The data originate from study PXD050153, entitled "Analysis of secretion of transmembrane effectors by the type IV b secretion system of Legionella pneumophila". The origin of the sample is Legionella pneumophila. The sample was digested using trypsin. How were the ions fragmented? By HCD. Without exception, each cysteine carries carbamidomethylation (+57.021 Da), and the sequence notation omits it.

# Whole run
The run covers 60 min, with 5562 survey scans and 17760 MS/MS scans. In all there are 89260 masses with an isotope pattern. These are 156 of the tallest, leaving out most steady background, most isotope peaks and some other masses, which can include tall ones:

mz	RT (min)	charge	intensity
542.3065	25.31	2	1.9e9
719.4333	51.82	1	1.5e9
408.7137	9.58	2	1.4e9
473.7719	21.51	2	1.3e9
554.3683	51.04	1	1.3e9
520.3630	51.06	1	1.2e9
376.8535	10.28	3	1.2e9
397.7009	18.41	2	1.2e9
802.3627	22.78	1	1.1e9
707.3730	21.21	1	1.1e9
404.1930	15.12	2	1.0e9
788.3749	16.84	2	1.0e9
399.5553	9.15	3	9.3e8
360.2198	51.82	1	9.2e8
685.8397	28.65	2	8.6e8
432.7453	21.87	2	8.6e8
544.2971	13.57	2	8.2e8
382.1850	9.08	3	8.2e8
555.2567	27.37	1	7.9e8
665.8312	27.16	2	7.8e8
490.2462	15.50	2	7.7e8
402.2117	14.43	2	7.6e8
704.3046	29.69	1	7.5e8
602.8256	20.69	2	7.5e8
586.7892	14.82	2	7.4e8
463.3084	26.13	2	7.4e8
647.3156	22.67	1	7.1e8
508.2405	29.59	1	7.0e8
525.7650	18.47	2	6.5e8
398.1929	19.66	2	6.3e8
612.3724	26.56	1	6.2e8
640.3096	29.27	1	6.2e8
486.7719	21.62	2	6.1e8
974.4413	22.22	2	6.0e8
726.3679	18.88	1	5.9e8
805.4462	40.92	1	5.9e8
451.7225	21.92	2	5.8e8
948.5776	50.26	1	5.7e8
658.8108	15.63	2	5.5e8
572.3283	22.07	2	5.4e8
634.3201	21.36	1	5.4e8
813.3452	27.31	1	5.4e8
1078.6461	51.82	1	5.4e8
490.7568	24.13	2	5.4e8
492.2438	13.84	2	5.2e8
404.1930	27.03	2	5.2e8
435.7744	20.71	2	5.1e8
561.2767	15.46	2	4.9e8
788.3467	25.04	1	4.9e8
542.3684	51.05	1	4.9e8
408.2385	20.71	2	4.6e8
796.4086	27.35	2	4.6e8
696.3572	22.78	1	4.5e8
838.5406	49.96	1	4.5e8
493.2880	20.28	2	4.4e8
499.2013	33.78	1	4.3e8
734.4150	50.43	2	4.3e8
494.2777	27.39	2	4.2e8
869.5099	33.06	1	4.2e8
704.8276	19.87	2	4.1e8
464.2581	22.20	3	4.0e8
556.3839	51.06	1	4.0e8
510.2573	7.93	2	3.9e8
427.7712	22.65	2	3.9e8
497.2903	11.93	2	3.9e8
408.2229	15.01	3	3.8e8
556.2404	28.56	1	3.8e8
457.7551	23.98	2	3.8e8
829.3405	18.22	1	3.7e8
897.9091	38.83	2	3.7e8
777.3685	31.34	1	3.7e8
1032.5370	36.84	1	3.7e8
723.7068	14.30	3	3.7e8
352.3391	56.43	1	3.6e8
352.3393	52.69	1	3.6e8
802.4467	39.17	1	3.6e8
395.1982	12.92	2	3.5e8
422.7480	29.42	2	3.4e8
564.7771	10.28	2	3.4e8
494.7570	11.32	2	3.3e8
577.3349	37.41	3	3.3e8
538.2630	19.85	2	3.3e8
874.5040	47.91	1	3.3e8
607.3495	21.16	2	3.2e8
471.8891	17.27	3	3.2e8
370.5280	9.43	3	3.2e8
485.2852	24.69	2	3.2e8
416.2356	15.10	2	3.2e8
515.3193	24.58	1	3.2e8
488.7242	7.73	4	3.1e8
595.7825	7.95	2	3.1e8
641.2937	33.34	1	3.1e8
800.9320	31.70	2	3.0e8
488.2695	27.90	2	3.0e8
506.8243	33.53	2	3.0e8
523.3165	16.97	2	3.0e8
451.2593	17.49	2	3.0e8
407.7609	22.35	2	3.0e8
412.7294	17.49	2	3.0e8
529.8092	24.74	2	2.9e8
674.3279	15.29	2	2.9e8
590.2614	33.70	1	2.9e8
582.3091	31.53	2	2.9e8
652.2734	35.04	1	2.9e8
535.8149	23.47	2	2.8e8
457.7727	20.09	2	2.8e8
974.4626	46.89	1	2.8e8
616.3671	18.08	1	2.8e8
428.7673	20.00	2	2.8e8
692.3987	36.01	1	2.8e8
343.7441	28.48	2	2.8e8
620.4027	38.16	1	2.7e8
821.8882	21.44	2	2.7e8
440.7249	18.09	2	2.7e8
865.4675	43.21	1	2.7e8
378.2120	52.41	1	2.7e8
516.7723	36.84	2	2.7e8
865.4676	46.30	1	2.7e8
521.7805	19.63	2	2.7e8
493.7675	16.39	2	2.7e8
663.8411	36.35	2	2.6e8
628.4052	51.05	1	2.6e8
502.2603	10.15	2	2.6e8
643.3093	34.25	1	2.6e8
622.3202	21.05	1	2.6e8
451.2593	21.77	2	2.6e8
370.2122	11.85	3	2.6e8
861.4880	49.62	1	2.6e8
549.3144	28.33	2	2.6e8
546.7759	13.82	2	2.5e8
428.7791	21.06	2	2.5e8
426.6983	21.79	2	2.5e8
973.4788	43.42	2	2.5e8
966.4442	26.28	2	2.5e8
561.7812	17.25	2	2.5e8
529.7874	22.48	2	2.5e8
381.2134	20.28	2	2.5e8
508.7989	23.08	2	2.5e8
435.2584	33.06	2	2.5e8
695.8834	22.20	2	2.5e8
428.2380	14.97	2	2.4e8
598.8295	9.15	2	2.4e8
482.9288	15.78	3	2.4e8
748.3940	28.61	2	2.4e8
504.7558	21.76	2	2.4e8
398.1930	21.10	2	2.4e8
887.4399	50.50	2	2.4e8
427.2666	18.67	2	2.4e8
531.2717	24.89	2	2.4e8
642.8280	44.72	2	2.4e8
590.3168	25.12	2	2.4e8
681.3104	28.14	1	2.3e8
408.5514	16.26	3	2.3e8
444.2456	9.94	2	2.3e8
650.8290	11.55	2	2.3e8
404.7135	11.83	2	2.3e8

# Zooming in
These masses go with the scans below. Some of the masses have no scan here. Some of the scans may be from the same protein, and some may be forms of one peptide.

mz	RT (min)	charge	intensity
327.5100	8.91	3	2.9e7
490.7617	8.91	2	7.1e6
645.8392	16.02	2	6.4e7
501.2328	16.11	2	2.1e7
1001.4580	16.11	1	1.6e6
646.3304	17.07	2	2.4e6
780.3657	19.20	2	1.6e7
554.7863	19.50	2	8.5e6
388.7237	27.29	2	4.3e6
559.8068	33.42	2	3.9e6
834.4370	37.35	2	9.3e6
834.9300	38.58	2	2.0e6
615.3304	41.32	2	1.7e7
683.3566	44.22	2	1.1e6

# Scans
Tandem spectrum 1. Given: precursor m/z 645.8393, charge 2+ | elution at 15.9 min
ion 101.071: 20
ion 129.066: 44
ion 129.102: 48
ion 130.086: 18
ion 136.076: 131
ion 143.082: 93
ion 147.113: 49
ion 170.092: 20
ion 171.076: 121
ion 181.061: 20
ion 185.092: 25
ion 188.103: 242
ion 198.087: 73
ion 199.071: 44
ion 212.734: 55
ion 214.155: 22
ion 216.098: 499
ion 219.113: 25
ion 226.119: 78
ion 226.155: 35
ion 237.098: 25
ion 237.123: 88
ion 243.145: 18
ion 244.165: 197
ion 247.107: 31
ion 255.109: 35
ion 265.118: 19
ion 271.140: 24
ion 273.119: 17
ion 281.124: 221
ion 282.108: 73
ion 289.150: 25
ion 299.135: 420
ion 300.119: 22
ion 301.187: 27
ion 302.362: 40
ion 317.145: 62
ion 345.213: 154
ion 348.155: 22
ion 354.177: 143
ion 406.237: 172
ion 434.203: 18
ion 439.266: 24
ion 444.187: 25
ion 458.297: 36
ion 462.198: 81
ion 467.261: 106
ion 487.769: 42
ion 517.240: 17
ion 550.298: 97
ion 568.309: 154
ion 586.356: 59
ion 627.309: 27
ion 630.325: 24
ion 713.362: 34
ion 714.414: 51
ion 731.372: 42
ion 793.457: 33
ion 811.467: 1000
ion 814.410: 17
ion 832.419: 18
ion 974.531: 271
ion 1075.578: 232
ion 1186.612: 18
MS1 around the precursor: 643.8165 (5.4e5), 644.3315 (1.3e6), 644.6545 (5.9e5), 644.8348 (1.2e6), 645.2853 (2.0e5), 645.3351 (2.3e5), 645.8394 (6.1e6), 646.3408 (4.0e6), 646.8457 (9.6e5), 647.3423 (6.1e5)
Peptide: NTTYPQQITPK
ID confidence: high, 99%
Lower-ranked matches: none found
Fragment assignments:
ion	m/z
imm(Q)	101.071
y1-H2O	129.102
y1-NH3	130.086
imm(Y)	136.076
y1	147.113
a2	188.103
b2-H2O	198.087
b2-NH3	199.071
b2	216.098
internal PQ	226.119
y2-H2O	226.155
internal TY-CO	237.123
y2	244.165
internal TY-H2O	247.107
internal TY	265.118
a3	289.150
b3-H2O	299.135
b3-NH3	300.119
b3	317.145
y3	345.213
internal PQQ	354.177
y7²⁺	406.237
y4	458.297
b4-H2O	462.198
internal PQQI	467.261
y8²⁺	487.769
internal YPQQ	517.240
internal PQQIT	568.309
y5	586.356
y6	714.414
y7-H2O	793.457
y7	811.467
y8	974.531
y9	1075.578

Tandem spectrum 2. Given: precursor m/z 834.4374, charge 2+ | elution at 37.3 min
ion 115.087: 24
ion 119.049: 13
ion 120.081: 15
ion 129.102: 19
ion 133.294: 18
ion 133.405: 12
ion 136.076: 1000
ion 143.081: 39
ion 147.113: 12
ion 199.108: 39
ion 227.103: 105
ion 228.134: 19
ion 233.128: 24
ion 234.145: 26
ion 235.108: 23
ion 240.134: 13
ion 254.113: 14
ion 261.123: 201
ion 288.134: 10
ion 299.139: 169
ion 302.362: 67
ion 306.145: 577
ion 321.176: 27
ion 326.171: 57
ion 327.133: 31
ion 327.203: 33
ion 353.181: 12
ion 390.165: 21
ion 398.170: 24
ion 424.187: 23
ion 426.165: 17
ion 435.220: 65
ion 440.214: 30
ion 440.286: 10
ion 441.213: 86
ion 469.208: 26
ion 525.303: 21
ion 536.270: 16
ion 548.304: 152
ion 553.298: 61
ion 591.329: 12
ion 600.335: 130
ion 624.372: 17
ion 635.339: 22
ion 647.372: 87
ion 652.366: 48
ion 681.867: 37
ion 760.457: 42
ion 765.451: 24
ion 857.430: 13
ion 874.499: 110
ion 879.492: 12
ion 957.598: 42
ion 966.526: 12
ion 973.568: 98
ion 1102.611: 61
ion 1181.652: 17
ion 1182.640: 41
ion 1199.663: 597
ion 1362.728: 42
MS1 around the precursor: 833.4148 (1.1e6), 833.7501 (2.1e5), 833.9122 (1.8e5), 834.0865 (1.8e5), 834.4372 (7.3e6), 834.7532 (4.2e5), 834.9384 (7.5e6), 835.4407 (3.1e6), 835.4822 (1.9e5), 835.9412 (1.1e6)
Peptide: AAYYPEVNLVLNSSK
ID confidence: high, 99%
Lower-ranked matches: none found
Fragment assignments:
ion	m/z
a2	115.087
y1-H2O	129.102
imm(Y)	136.076
b2	143.081
y1	147.113
internal PE-CO	199.108
internal PE	227.103
internal NL	228.134
internal YP-CO	233.128
y2	234.145
internal AY	235.108
internal YP	261.123
b3-H2O	288.134
internal YY-CO	299.139
b3	306.145
y3	321.176
internal PEV	326.171
internal YY	327.133
internal VNL	327.203
internal YPE	390.165
internal AYY	398.170
internal YYP	424.187
y4	435.220
internal PEVN	440.214
internal NLVL	440.286
a4	441.213
b4	469.208
y5	548.304
internal PEVNL	553.298
y11-H2O²⁺	591.329
y11²⁺	600.335
y6	647.372
internal PEVNLV	652.366
y12²⁺	681.867
y7	760.457
y8	874.499
y9	973.568
y10	1102.611
y11-H2O	1181.652
y11-NH3	1182.640
y11	1199.663
y12	1362.728

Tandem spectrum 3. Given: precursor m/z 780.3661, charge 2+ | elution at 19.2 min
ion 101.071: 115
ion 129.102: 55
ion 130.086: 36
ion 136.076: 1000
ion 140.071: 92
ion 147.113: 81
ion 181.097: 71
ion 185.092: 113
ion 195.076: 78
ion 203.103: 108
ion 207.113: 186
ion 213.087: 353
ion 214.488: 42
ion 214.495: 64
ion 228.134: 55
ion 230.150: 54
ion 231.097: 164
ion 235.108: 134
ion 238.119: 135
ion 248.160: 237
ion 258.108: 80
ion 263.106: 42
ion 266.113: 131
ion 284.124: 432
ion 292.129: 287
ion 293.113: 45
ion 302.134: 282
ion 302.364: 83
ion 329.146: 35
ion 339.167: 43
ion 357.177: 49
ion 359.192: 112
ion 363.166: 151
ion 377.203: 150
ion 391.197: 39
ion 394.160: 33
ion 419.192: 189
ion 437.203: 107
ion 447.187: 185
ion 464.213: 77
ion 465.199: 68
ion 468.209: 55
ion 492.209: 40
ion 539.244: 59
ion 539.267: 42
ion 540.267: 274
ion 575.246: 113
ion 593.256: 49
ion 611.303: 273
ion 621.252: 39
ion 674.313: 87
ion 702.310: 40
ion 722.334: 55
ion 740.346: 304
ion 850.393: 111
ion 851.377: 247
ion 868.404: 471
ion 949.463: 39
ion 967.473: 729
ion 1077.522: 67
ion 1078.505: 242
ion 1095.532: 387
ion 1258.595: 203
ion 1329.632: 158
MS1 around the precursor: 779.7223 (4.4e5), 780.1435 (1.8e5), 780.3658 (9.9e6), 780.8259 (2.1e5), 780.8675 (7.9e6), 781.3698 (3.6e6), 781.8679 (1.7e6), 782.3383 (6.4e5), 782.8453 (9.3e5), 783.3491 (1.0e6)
Peptide: ETAYQVQEAYETK
ID confidence: high, 99%
Lower-ranked matches: none found
Fragment assignments:
ion	m/z
imm(Q)	101.071
y1-H2O	129.102
y1-NH3	130.086
imm(Y)	136.076
y1	147.113
a2	203.103
internal AY-CO	207.113
b2-H2O	213.087
internal QV	228.134
y2-H2O	230.150
b2	231.097
internal AY	235.108
y2	248.160
internal QE	258.108
b3-H2O	284.124
internal YQ	292.129
internal YE	293.113
b3	302.134
internal QEA	329.146
internal VQE-H2O	339.167
internal VQE	357.177
y3-H2O	359.192
internal AYQ	363.166
y3	377.203
internal YQV	391.197
internal YET	394.160
a4	437.203
b4-H2O	447.187
internal TAYQ	464.213
b4	465.199
internal QEAY	492.209
y9-H2O²⁺	539.267
y4	540.267
b5-H2O	575.246
b5	593.256
y5	611.303
b6-H2O	674.313
y6-H2O	722.334
y6	740.346
y7-H2O	850.393
y7-NH3	851.377
y7	868.404
y8-H2O	949.463
y8	967.473
y9-H2O	1077.522
y9-NH3	1078.505
y9	1095.532
y10	1258.595
y11	1329.632

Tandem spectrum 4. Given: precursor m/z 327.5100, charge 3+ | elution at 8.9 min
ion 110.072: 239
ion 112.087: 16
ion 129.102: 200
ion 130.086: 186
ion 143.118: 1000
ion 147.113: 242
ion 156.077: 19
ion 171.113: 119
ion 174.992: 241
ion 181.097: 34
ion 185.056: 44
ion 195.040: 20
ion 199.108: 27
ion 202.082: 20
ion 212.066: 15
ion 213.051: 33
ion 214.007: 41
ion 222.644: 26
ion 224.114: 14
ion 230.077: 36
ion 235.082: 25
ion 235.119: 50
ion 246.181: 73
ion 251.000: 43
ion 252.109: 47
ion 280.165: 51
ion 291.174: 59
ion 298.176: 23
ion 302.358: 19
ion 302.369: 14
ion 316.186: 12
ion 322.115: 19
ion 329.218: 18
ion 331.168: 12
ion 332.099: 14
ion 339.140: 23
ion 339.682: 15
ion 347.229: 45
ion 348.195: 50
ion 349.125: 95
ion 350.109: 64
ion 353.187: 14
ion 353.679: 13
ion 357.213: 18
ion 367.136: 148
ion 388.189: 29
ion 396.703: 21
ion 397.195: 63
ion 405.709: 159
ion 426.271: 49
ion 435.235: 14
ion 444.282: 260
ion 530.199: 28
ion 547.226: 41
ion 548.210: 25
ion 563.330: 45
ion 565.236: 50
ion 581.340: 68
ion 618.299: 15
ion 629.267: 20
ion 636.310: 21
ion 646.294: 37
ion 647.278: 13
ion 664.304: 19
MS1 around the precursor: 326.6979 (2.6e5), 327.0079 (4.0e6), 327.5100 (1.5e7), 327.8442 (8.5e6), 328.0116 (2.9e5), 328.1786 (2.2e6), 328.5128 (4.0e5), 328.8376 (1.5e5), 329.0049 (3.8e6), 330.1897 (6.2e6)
Peptide: GLDNHPTVK
ID confidence: high, 99%
Lower-ranked matches: none found
Fragment assignments:
ion	m/z
imm(H)	110.072
y1-H2O	129.102
y1-NH3	130.086
a2	143.118
y1	147.113
b2	171.113
internal PT-H2O	181.097
internal PT	199.108
internal DN-CO	202.082
y4²⁺	222.644
internal NH-CO	224.114
internal DN	230.077
internal HP	235.119
y2	246.181
internal NH	252.109
internal PTV-H2O	280.165
y5²⁺	291.174
internal PTV	298.176
y3-H2O	329.218
y6-NH3²⁺	339.682
y3	347.229
y6²⁺	348.195
internal DNH	367.136
y7-H2O²⁺	396.703
y7-NH3²⁺	397.195
y7²⁺	405.709
y4-H2O	426.271
internal HPTV	435.235
y4	444.282
y5-H2O	563.330
y5	581.340

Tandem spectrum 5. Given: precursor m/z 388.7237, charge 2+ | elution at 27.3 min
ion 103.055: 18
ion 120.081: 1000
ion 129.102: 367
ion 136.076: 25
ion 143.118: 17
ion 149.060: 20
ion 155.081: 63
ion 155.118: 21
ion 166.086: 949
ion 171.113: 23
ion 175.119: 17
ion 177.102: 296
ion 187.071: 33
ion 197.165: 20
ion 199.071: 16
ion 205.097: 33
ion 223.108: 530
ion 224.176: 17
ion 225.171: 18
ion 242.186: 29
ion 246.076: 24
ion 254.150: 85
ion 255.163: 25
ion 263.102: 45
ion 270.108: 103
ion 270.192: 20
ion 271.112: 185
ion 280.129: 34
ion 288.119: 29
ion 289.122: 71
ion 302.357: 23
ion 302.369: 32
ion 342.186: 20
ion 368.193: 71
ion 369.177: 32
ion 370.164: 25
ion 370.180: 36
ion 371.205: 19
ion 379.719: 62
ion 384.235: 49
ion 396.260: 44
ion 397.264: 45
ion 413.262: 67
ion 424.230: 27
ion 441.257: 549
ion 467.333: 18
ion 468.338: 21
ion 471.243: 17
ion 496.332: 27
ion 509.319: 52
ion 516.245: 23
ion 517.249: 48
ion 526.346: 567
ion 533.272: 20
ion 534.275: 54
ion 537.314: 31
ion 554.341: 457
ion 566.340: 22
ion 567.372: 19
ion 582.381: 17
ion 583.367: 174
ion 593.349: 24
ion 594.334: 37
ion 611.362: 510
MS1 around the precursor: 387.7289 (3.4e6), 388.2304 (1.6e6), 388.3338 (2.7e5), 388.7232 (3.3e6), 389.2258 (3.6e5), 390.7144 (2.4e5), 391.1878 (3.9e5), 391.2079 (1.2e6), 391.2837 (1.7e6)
Peptide: RLNGLGF
ID confidence: fairly high, 95%
Lower-ranked matches: none found
Fragment assignments:
ion	m/z
imm(F)	120.081
internal GL-CO	143.118
y1	166.086
internal GL	171.113
y2-H2O	205.097
y2	223.108
b2	270.192
precursor-H2O²⁺	379.719
b3	384.235
a4	413.262
b4-NH3	424.230
b4	441.257
a5	526.346
b5-NH3	537.314
b5	554.341
a6	583.367
b6-H2O	593.349
b6-NH3	594.334
b6	611.362

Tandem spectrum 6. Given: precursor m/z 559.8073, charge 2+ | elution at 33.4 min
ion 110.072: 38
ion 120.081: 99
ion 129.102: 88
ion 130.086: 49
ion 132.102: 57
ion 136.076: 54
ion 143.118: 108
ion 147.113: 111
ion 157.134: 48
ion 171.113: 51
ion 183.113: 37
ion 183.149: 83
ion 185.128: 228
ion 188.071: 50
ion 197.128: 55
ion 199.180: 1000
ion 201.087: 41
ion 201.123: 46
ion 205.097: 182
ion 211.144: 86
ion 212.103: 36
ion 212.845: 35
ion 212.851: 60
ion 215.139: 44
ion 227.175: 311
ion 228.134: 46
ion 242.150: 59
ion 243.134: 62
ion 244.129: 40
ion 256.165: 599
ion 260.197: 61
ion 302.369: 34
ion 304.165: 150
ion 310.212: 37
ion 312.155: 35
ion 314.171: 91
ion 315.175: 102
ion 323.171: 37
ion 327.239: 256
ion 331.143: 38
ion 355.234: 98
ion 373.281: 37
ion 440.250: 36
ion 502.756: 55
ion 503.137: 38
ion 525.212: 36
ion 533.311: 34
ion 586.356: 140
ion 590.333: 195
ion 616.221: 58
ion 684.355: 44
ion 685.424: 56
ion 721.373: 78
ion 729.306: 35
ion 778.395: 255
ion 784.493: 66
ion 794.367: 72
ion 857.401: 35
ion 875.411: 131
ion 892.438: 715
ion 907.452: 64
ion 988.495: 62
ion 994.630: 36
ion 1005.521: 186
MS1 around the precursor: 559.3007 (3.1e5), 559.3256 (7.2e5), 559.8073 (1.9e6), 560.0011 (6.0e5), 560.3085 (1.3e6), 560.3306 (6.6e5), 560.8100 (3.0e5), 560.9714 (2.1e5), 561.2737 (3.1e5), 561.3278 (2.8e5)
Peptide: ILNGMGCLLK
ID confidence: high, 99%
Lower-ranked matches: none found
Fragment assignments:
ion	m/z
y1-H2O	129.102
y1-NH3	130.086
y1	147.113
a2	199.180
b2	227.175
internal LN	228.134
y2	260.197
internal GCL	331.143
y3	373.281
y4	533.311
y5	590.333
y6	721.373
b7-NH3	729.306
y7	778.395
y8-NH3	875.411
y8	892.438
y9-NH3	988.495
y9	1005.521

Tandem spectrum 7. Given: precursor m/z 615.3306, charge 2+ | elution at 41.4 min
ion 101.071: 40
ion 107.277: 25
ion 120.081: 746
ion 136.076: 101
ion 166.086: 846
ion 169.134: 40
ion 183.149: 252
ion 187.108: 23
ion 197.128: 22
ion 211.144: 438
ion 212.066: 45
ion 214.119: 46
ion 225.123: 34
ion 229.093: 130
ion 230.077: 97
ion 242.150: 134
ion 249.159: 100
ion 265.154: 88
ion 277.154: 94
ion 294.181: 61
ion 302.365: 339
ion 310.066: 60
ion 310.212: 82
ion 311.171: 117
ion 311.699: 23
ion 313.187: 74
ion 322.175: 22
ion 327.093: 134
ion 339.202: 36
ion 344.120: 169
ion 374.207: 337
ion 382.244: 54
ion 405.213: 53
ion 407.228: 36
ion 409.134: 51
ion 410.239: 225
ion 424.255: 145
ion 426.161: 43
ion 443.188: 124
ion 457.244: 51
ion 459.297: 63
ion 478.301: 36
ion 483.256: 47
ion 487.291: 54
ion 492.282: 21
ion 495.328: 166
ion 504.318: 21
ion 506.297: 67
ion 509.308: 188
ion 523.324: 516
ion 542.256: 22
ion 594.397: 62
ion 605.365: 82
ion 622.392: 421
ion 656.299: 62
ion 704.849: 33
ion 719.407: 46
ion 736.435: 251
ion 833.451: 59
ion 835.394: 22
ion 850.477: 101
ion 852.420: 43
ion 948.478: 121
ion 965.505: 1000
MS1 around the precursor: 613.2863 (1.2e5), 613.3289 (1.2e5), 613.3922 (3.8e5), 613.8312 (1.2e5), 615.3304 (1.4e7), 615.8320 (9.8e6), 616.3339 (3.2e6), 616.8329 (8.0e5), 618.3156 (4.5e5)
Peptide: LPVNVVNNDVF
ID confidence: high, 98%
Lower-ranked matches: none found
Fragment assignments:
ion	m/z
imm(F)	120.081
y1	166.086
internal PV-CO	169.134
a2	183.149
internal PV	197.128
b2	211.144
internal VN	214.119
internal NN	229.093
internal ND	230.077
y2	265.154
b3	310.212
internal PVN	311.171
internal VNV	313.187
internal NND	344.120
b4-NH3	407.228
internal PVNV	410.239
b4	424.255
internal VNND	443.188
a5	495.328
b5-NH3	506.297
internal PVNVV	509.308
b5	523.324
a6	594.397
b6-NH3	605.365
b6	622.392
b7-NH3	719.407
b7	736.435
b8-NH3	833.451
b8	850.477
b9-NH3	948.478
b9	965.505

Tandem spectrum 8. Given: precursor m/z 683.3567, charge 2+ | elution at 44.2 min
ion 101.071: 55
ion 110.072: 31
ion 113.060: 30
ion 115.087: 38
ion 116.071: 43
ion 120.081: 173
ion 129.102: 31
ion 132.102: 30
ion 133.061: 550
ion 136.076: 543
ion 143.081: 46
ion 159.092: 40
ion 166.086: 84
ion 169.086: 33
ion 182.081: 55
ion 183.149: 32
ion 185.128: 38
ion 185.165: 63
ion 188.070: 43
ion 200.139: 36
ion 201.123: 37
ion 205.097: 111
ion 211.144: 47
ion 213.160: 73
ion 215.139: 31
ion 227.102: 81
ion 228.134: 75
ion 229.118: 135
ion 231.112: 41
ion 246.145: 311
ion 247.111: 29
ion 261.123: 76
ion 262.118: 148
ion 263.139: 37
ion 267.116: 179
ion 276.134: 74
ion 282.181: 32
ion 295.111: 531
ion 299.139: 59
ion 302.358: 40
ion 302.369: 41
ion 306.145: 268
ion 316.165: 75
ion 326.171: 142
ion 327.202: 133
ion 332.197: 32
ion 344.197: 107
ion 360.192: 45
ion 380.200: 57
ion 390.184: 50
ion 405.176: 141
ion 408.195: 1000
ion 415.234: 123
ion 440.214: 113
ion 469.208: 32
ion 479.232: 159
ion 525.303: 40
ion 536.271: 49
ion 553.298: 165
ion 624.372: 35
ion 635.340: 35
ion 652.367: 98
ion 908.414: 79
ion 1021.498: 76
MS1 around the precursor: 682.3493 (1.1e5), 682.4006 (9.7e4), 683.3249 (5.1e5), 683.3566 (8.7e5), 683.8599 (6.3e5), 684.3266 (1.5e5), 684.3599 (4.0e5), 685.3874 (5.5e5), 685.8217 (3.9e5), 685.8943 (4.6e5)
Relative to scan 2, this peptide measures about 302.16 Da lighter. Recurring here: that scan's b2, b3 and b4. Shifted by that mass: scan 2's y4 to 133.061 (y1 here), y5 to 246.145 (y2 here).
Peptide: AAYYPEVNLVLN
ID confidence: high, 99%
Lower-ranked matches: none found
Fragment assignments:
ion	m/z
a2	115.087
y1	133.061
imm(Y)	136.076
b2	143.081
y2-H2O	228.134
y2-NH3	229.118
y2	246.145
b3	306.145
internal PEV	326.171
y3-H2O	327.202
internal PEVN	440.214
b4	469.208
internal PEVNL	553.298
internal PEVNLV	652.367
b8	908.414
b9	1021.498

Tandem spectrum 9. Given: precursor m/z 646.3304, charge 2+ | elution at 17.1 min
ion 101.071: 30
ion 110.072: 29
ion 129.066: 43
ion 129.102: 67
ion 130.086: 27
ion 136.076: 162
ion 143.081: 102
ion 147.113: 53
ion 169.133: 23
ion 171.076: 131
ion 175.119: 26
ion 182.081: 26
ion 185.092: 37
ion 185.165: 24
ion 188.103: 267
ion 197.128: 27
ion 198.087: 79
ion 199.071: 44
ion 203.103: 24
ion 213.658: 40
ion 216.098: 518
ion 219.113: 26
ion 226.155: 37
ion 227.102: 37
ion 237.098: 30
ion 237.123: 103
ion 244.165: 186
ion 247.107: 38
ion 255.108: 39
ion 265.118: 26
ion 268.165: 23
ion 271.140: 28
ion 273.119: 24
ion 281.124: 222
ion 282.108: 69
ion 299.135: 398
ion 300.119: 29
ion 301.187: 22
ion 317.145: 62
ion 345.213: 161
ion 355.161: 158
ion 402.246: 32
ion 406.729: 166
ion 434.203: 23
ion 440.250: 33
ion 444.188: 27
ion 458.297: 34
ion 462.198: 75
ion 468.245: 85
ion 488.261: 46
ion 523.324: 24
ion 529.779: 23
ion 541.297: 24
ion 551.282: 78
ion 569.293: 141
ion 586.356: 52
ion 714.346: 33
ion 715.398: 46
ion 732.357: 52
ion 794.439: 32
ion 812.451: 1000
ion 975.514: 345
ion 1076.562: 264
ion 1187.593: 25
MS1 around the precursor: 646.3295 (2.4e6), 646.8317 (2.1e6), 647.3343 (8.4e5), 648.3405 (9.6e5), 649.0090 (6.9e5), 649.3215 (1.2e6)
Relative to scan 1, this peptide measures about 0.98 Da heavier. Recurring here: scan 1's b2, b3, y1, y2, y3, y4 and y5. Shifted by that mass, divided by the ion's charge: scan 1's y6 to 715.398, y7 to 812.451, y7²⁺ to 406.729, y8 to 975.514, y8²⁺ to 488.261.
Peptide: NTTYPQ[Deamidated]QITPK
ID confidence: fairly high, 95%
Lower-ranked matches: none found
Fragment assignments:
ion	m/z
imm(Q)	101.071
y1-H2O	129.102
y1-NH3	130.086
imm(Y)	136.076
y1	147.113
internal TT-H2O	185.092
a2	188.103
b2-H2O	198.087
b2-NH3	199.071
internal TT	203.103
b2	216.098
y2-H2O	226.155
internal PQ[Deamidated]	227.102
internal TY-CO	237.123
y2	244.165
internal TY-H2O	247.107
internal TY	265.118
b3-H2O	299.135
b3-NH3	300.119
b3	317.145
y3	345.213
internal PQ[Deamidated]Q	355.161
y7²⁺	406.729
internal QITP	440.250
y4	458.297
b4-H2O	462.198
internal PQ[Deamidated]QI	468.245
y8²⁺	488.261
y9-H2O²⁺	529.779
internal PQ[Deamidated]QIT	569.293
y5	586.356
y6	715.398
y7-H2O	794.439
y7	812.451
y8	975.514
y9	1076.562

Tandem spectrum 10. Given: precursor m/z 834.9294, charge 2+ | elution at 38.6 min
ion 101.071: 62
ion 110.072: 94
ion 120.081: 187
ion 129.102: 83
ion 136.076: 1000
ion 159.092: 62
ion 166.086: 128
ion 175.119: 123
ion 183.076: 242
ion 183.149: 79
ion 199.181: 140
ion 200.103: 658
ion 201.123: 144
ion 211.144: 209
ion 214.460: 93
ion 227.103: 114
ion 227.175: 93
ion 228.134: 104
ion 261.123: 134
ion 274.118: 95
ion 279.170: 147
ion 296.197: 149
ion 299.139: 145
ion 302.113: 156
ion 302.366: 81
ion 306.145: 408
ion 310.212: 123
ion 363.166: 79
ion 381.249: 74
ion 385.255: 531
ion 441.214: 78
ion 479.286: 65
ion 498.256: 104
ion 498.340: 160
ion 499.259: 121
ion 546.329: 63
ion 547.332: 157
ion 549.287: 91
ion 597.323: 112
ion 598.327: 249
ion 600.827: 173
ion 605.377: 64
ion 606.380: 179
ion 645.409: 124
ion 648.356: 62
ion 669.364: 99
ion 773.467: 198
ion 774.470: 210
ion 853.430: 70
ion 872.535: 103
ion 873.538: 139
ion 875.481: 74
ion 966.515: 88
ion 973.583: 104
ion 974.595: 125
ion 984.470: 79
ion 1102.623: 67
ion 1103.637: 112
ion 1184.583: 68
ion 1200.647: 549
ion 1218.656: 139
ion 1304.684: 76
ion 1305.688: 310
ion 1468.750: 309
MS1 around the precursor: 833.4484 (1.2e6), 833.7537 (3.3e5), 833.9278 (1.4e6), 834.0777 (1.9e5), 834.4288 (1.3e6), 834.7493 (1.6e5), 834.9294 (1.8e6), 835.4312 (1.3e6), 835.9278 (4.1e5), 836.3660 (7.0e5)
Against scan 2, this peptide measures about 0.98 Da heavier. Recurring here: that scan's b3. Shifted by that mass, divided by the ion's charge: that scan's y5 to 549.287, y6 to 648.356, y8 to 875.481, y11 to 1200.647, y11²⁺ to 600.827.
Peptide: AAYYPEVNLVLN[Deamidated]SSK
ID confidence: medium, 70%
Lower-ranked matches: anything else (very low, 30%)
Fragment assignments:
ion	m/z
y1-H2O	129.102
imm(Y)	136.076
b3	306.145
y5	549.287
y11²⁺	600.827
y6	648.356
y8	875.481
y11	1200.647

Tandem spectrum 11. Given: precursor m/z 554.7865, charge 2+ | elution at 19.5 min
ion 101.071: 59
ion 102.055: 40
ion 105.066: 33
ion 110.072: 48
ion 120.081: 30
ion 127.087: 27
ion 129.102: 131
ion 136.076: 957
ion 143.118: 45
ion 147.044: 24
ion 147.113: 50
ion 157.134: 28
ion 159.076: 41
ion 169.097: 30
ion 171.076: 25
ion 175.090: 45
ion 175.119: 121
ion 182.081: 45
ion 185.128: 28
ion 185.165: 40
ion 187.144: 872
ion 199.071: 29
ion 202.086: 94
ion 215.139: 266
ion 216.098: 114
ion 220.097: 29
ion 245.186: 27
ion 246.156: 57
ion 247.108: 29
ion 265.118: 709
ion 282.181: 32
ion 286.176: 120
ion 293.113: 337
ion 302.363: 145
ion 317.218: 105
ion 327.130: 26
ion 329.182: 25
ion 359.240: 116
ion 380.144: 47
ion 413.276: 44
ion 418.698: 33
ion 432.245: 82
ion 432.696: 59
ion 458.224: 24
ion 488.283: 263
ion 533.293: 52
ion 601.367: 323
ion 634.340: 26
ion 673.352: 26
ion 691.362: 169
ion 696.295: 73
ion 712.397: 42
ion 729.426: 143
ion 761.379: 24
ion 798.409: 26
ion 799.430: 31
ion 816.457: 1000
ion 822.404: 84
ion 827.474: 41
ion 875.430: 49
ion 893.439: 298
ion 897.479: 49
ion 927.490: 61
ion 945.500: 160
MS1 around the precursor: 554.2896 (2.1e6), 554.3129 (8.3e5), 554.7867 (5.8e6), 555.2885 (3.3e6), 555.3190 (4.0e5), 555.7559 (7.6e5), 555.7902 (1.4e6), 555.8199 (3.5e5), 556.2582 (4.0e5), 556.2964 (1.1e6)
Peptide: YESQIELAR
ID confidence: high, 99%
Lower-ranked matches: none found
Fragment assignments:
ion	m/z
imm(Q)	101.071
imm(E)	102.055
imm(Y)	136.076
internal LA-CO	157.134
y1	175.119
internal LA	185.128
internal SQ	216.098
y2	246.156
a2	265.118
b2	293.113
internal SQI	329.182
y3	359.240
b3	380.144
internal ESQI	458.224
y4	488.283
y5	601.367
y6-NH3	712.397
y6	729.426
y7-NH3	799.430
y7	816.457
y8-H2O	927.490
y8	945.500

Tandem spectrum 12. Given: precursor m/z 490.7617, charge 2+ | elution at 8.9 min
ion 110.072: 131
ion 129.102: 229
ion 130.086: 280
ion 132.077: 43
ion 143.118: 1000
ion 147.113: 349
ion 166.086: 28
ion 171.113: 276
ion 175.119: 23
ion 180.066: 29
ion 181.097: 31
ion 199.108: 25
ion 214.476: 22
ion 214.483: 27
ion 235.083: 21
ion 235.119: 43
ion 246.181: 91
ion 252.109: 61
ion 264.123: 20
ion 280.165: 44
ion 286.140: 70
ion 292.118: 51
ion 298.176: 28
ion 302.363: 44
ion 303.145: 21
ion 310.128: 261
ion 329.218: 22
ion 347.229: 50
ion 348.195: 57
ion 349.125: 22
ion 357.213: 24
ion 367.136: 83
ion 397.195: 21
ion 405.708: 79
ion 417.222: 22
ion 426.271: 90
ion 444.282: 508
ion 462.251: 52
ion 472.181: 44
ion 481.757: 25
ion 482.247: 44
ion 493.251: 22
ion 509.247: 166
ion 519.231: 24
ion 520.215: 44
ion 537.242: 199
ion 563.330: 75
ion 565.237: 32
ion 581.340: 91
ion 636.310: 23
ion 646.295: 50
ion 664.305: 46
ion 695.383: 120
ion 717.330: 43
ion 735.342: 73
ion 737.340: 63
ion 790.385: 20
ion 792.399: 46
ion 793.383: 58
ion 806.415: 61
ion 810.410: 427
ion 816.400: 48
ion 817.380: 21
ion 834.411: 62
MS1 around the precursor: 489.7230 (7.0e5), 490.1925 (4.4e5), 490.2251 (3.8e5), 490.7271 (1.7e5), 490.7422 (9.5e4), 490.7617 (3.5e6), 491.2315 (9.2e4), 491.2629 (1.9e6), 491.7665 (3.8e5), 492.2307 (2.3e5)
The same neutral mass as scan 4, in a different charge state and at about the same time. Recurring here: scan 4's b2, y1, y2, y3, y4, y5, y6²⁺ and y7²⁺.
Peptide: GLDNHPTVK
ID confidence: high, 99%
Lower-ranked matches: none found
Fragment assignments:
ion	m/z
imm(H)	110.072
y1-H2O	129.102
y1-NH3	130.086
a2	143.118
y1	147.113
b2	171.113
internal PT-H2O	181.097
internal PT	199.108
internal HP	235.119
y2	246.181
internal NH	252.109
internal PTV-H2O	280.165
b3	286.140
internal PTV	298.176
y3-H2O	329.218
y3	347.229
y6²⁺	348.195
internal DNH	367.136
y7-NH3²⁺	397.195
y7²⁺	405.708
y4-H2O	426.271
y4	444.282
y8²⁺	462.251
precursor-H2O²⁺	481.757
precursor-NH3²⁺	482.247
a5	509.247
b5-H2O	519.231
b5-NH3	520.215
b5	537.242
y5-H2O	563.330
y5	581.340
y6	695.383
b7-H2O	717.330
b7	735.342
y7-H2O	792.399
y7-NH3	793.383
a8	806.415
y7	810.410
b8-H2O	816.400
b8-NH3	817.380
b8	834.411

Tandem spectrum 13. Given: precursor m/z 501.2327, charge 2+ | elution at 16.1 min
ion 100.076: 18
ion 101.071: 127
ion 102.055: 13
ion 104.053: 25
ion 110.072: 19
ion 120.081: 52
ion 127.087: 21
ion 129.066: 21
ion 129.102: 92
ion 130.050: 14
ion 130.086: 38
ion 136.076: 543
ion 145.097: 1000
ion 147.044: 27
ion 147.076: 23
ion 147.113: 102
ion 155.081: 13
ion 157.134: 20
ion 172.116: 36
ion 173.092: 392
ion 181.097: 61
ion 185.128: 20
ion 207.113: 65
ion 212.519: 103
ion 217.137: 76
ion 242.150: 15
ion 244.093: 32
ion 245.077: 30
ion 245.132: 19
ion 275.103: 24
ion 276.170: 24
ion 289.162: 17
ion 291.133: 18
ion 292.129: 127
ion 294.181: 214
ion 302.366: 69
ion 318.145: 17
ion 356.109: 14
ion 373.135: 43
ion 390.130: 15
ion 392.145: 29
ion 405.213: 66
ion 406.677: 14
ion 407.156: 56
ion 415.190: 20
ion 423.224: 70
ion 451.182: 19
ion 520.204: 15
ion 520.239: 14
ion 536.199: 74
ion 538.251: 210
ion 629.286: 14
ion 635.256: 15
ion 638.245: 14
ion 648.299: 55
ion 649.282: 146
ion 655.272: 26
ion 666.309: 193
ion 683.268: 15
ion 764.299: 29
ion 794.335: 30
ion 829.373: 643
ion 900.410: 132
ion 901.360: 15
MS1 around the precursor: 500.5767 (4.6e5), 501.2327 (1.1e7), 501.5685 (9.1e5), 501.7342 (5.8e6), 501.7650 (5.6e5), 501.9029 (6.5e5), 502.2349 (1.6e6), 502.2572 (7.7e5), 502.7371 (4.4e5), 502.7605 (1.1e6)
Peptide: TAYQDEFK
ID confidence: high, 99%
Lower-ranked matches: none found
Fragment assignments:
ion	m/z
imm(Q)	101.071
imm(E)	102.055
imm(F)	120.081
y1-H2O	129.102
y1-NH3	130.086
imm(Y)	136.076
a2	145.097
y1	147.113
b2-H2O	155.081
b2	173.092
internal QD	244.093
internal DE	245.077
y2-H2O	276.170
internal YQ	292.129
y2	294.181
b3-H2O	318.145
internal QDE	373.135
internal DEF	392.145
y3-H2O	405.213
y6-NH3²⁺	406.677
internal YQD	407.156
y6²⁺	415.190
y3	423.224
internal QDEF	520.204
y4-H2O	520.239
internal YQDE	536.199
y4	538.251
y5-H2O	648.299
y5-NH3	649.282
y5	666.309
y6	829.373
y7	900.410

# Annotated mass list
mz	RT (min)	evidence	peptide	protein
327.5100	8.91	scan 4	GLDNHPTVK	tolC
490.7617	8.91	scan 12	GLDNHPTVK	tolC
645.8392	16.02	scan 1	NTTYPQQITPK	tolC
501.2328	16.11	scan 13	TAYQDEFK	tolC
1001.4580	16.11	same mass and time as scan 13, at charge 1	TAYQDEFK	tolC
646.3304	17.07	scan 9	NTTYPQ[Deamidated]QITPK	tolC
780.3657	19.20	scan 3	ETAYQVQEAYETK	tolC
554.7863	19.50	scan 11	YESQIELAR	tolC
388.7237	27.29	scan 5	RLNGLGF	tolC
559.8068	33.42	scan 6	ILNGMGCLLK	tolC
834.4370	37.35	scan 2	AAYYPEVNLVLNSSK	tolC
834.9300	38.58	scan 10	AAYYPEVNLVLN[Deamidated]SSK (uncertain)	tolC, if the peptide is right
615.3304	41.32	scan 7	LPVNVVNNDVF	tolC
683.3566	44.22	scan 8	AAYYPEVNLVLN	tolC

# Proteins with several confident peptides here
- Scans 1, 2, 3, 4, 5, 6, 7, 8, 9, 11, 12 and 13: 10 peptides of Agglutination protein (tolC, Q5ZXA5). These scans cover residues 241-249, 267-281, 317-329, 369-376, 393-401, 413-422, 428-438, 486-496 and 517-523 of its 574 residues. Scan 10 may belong here too.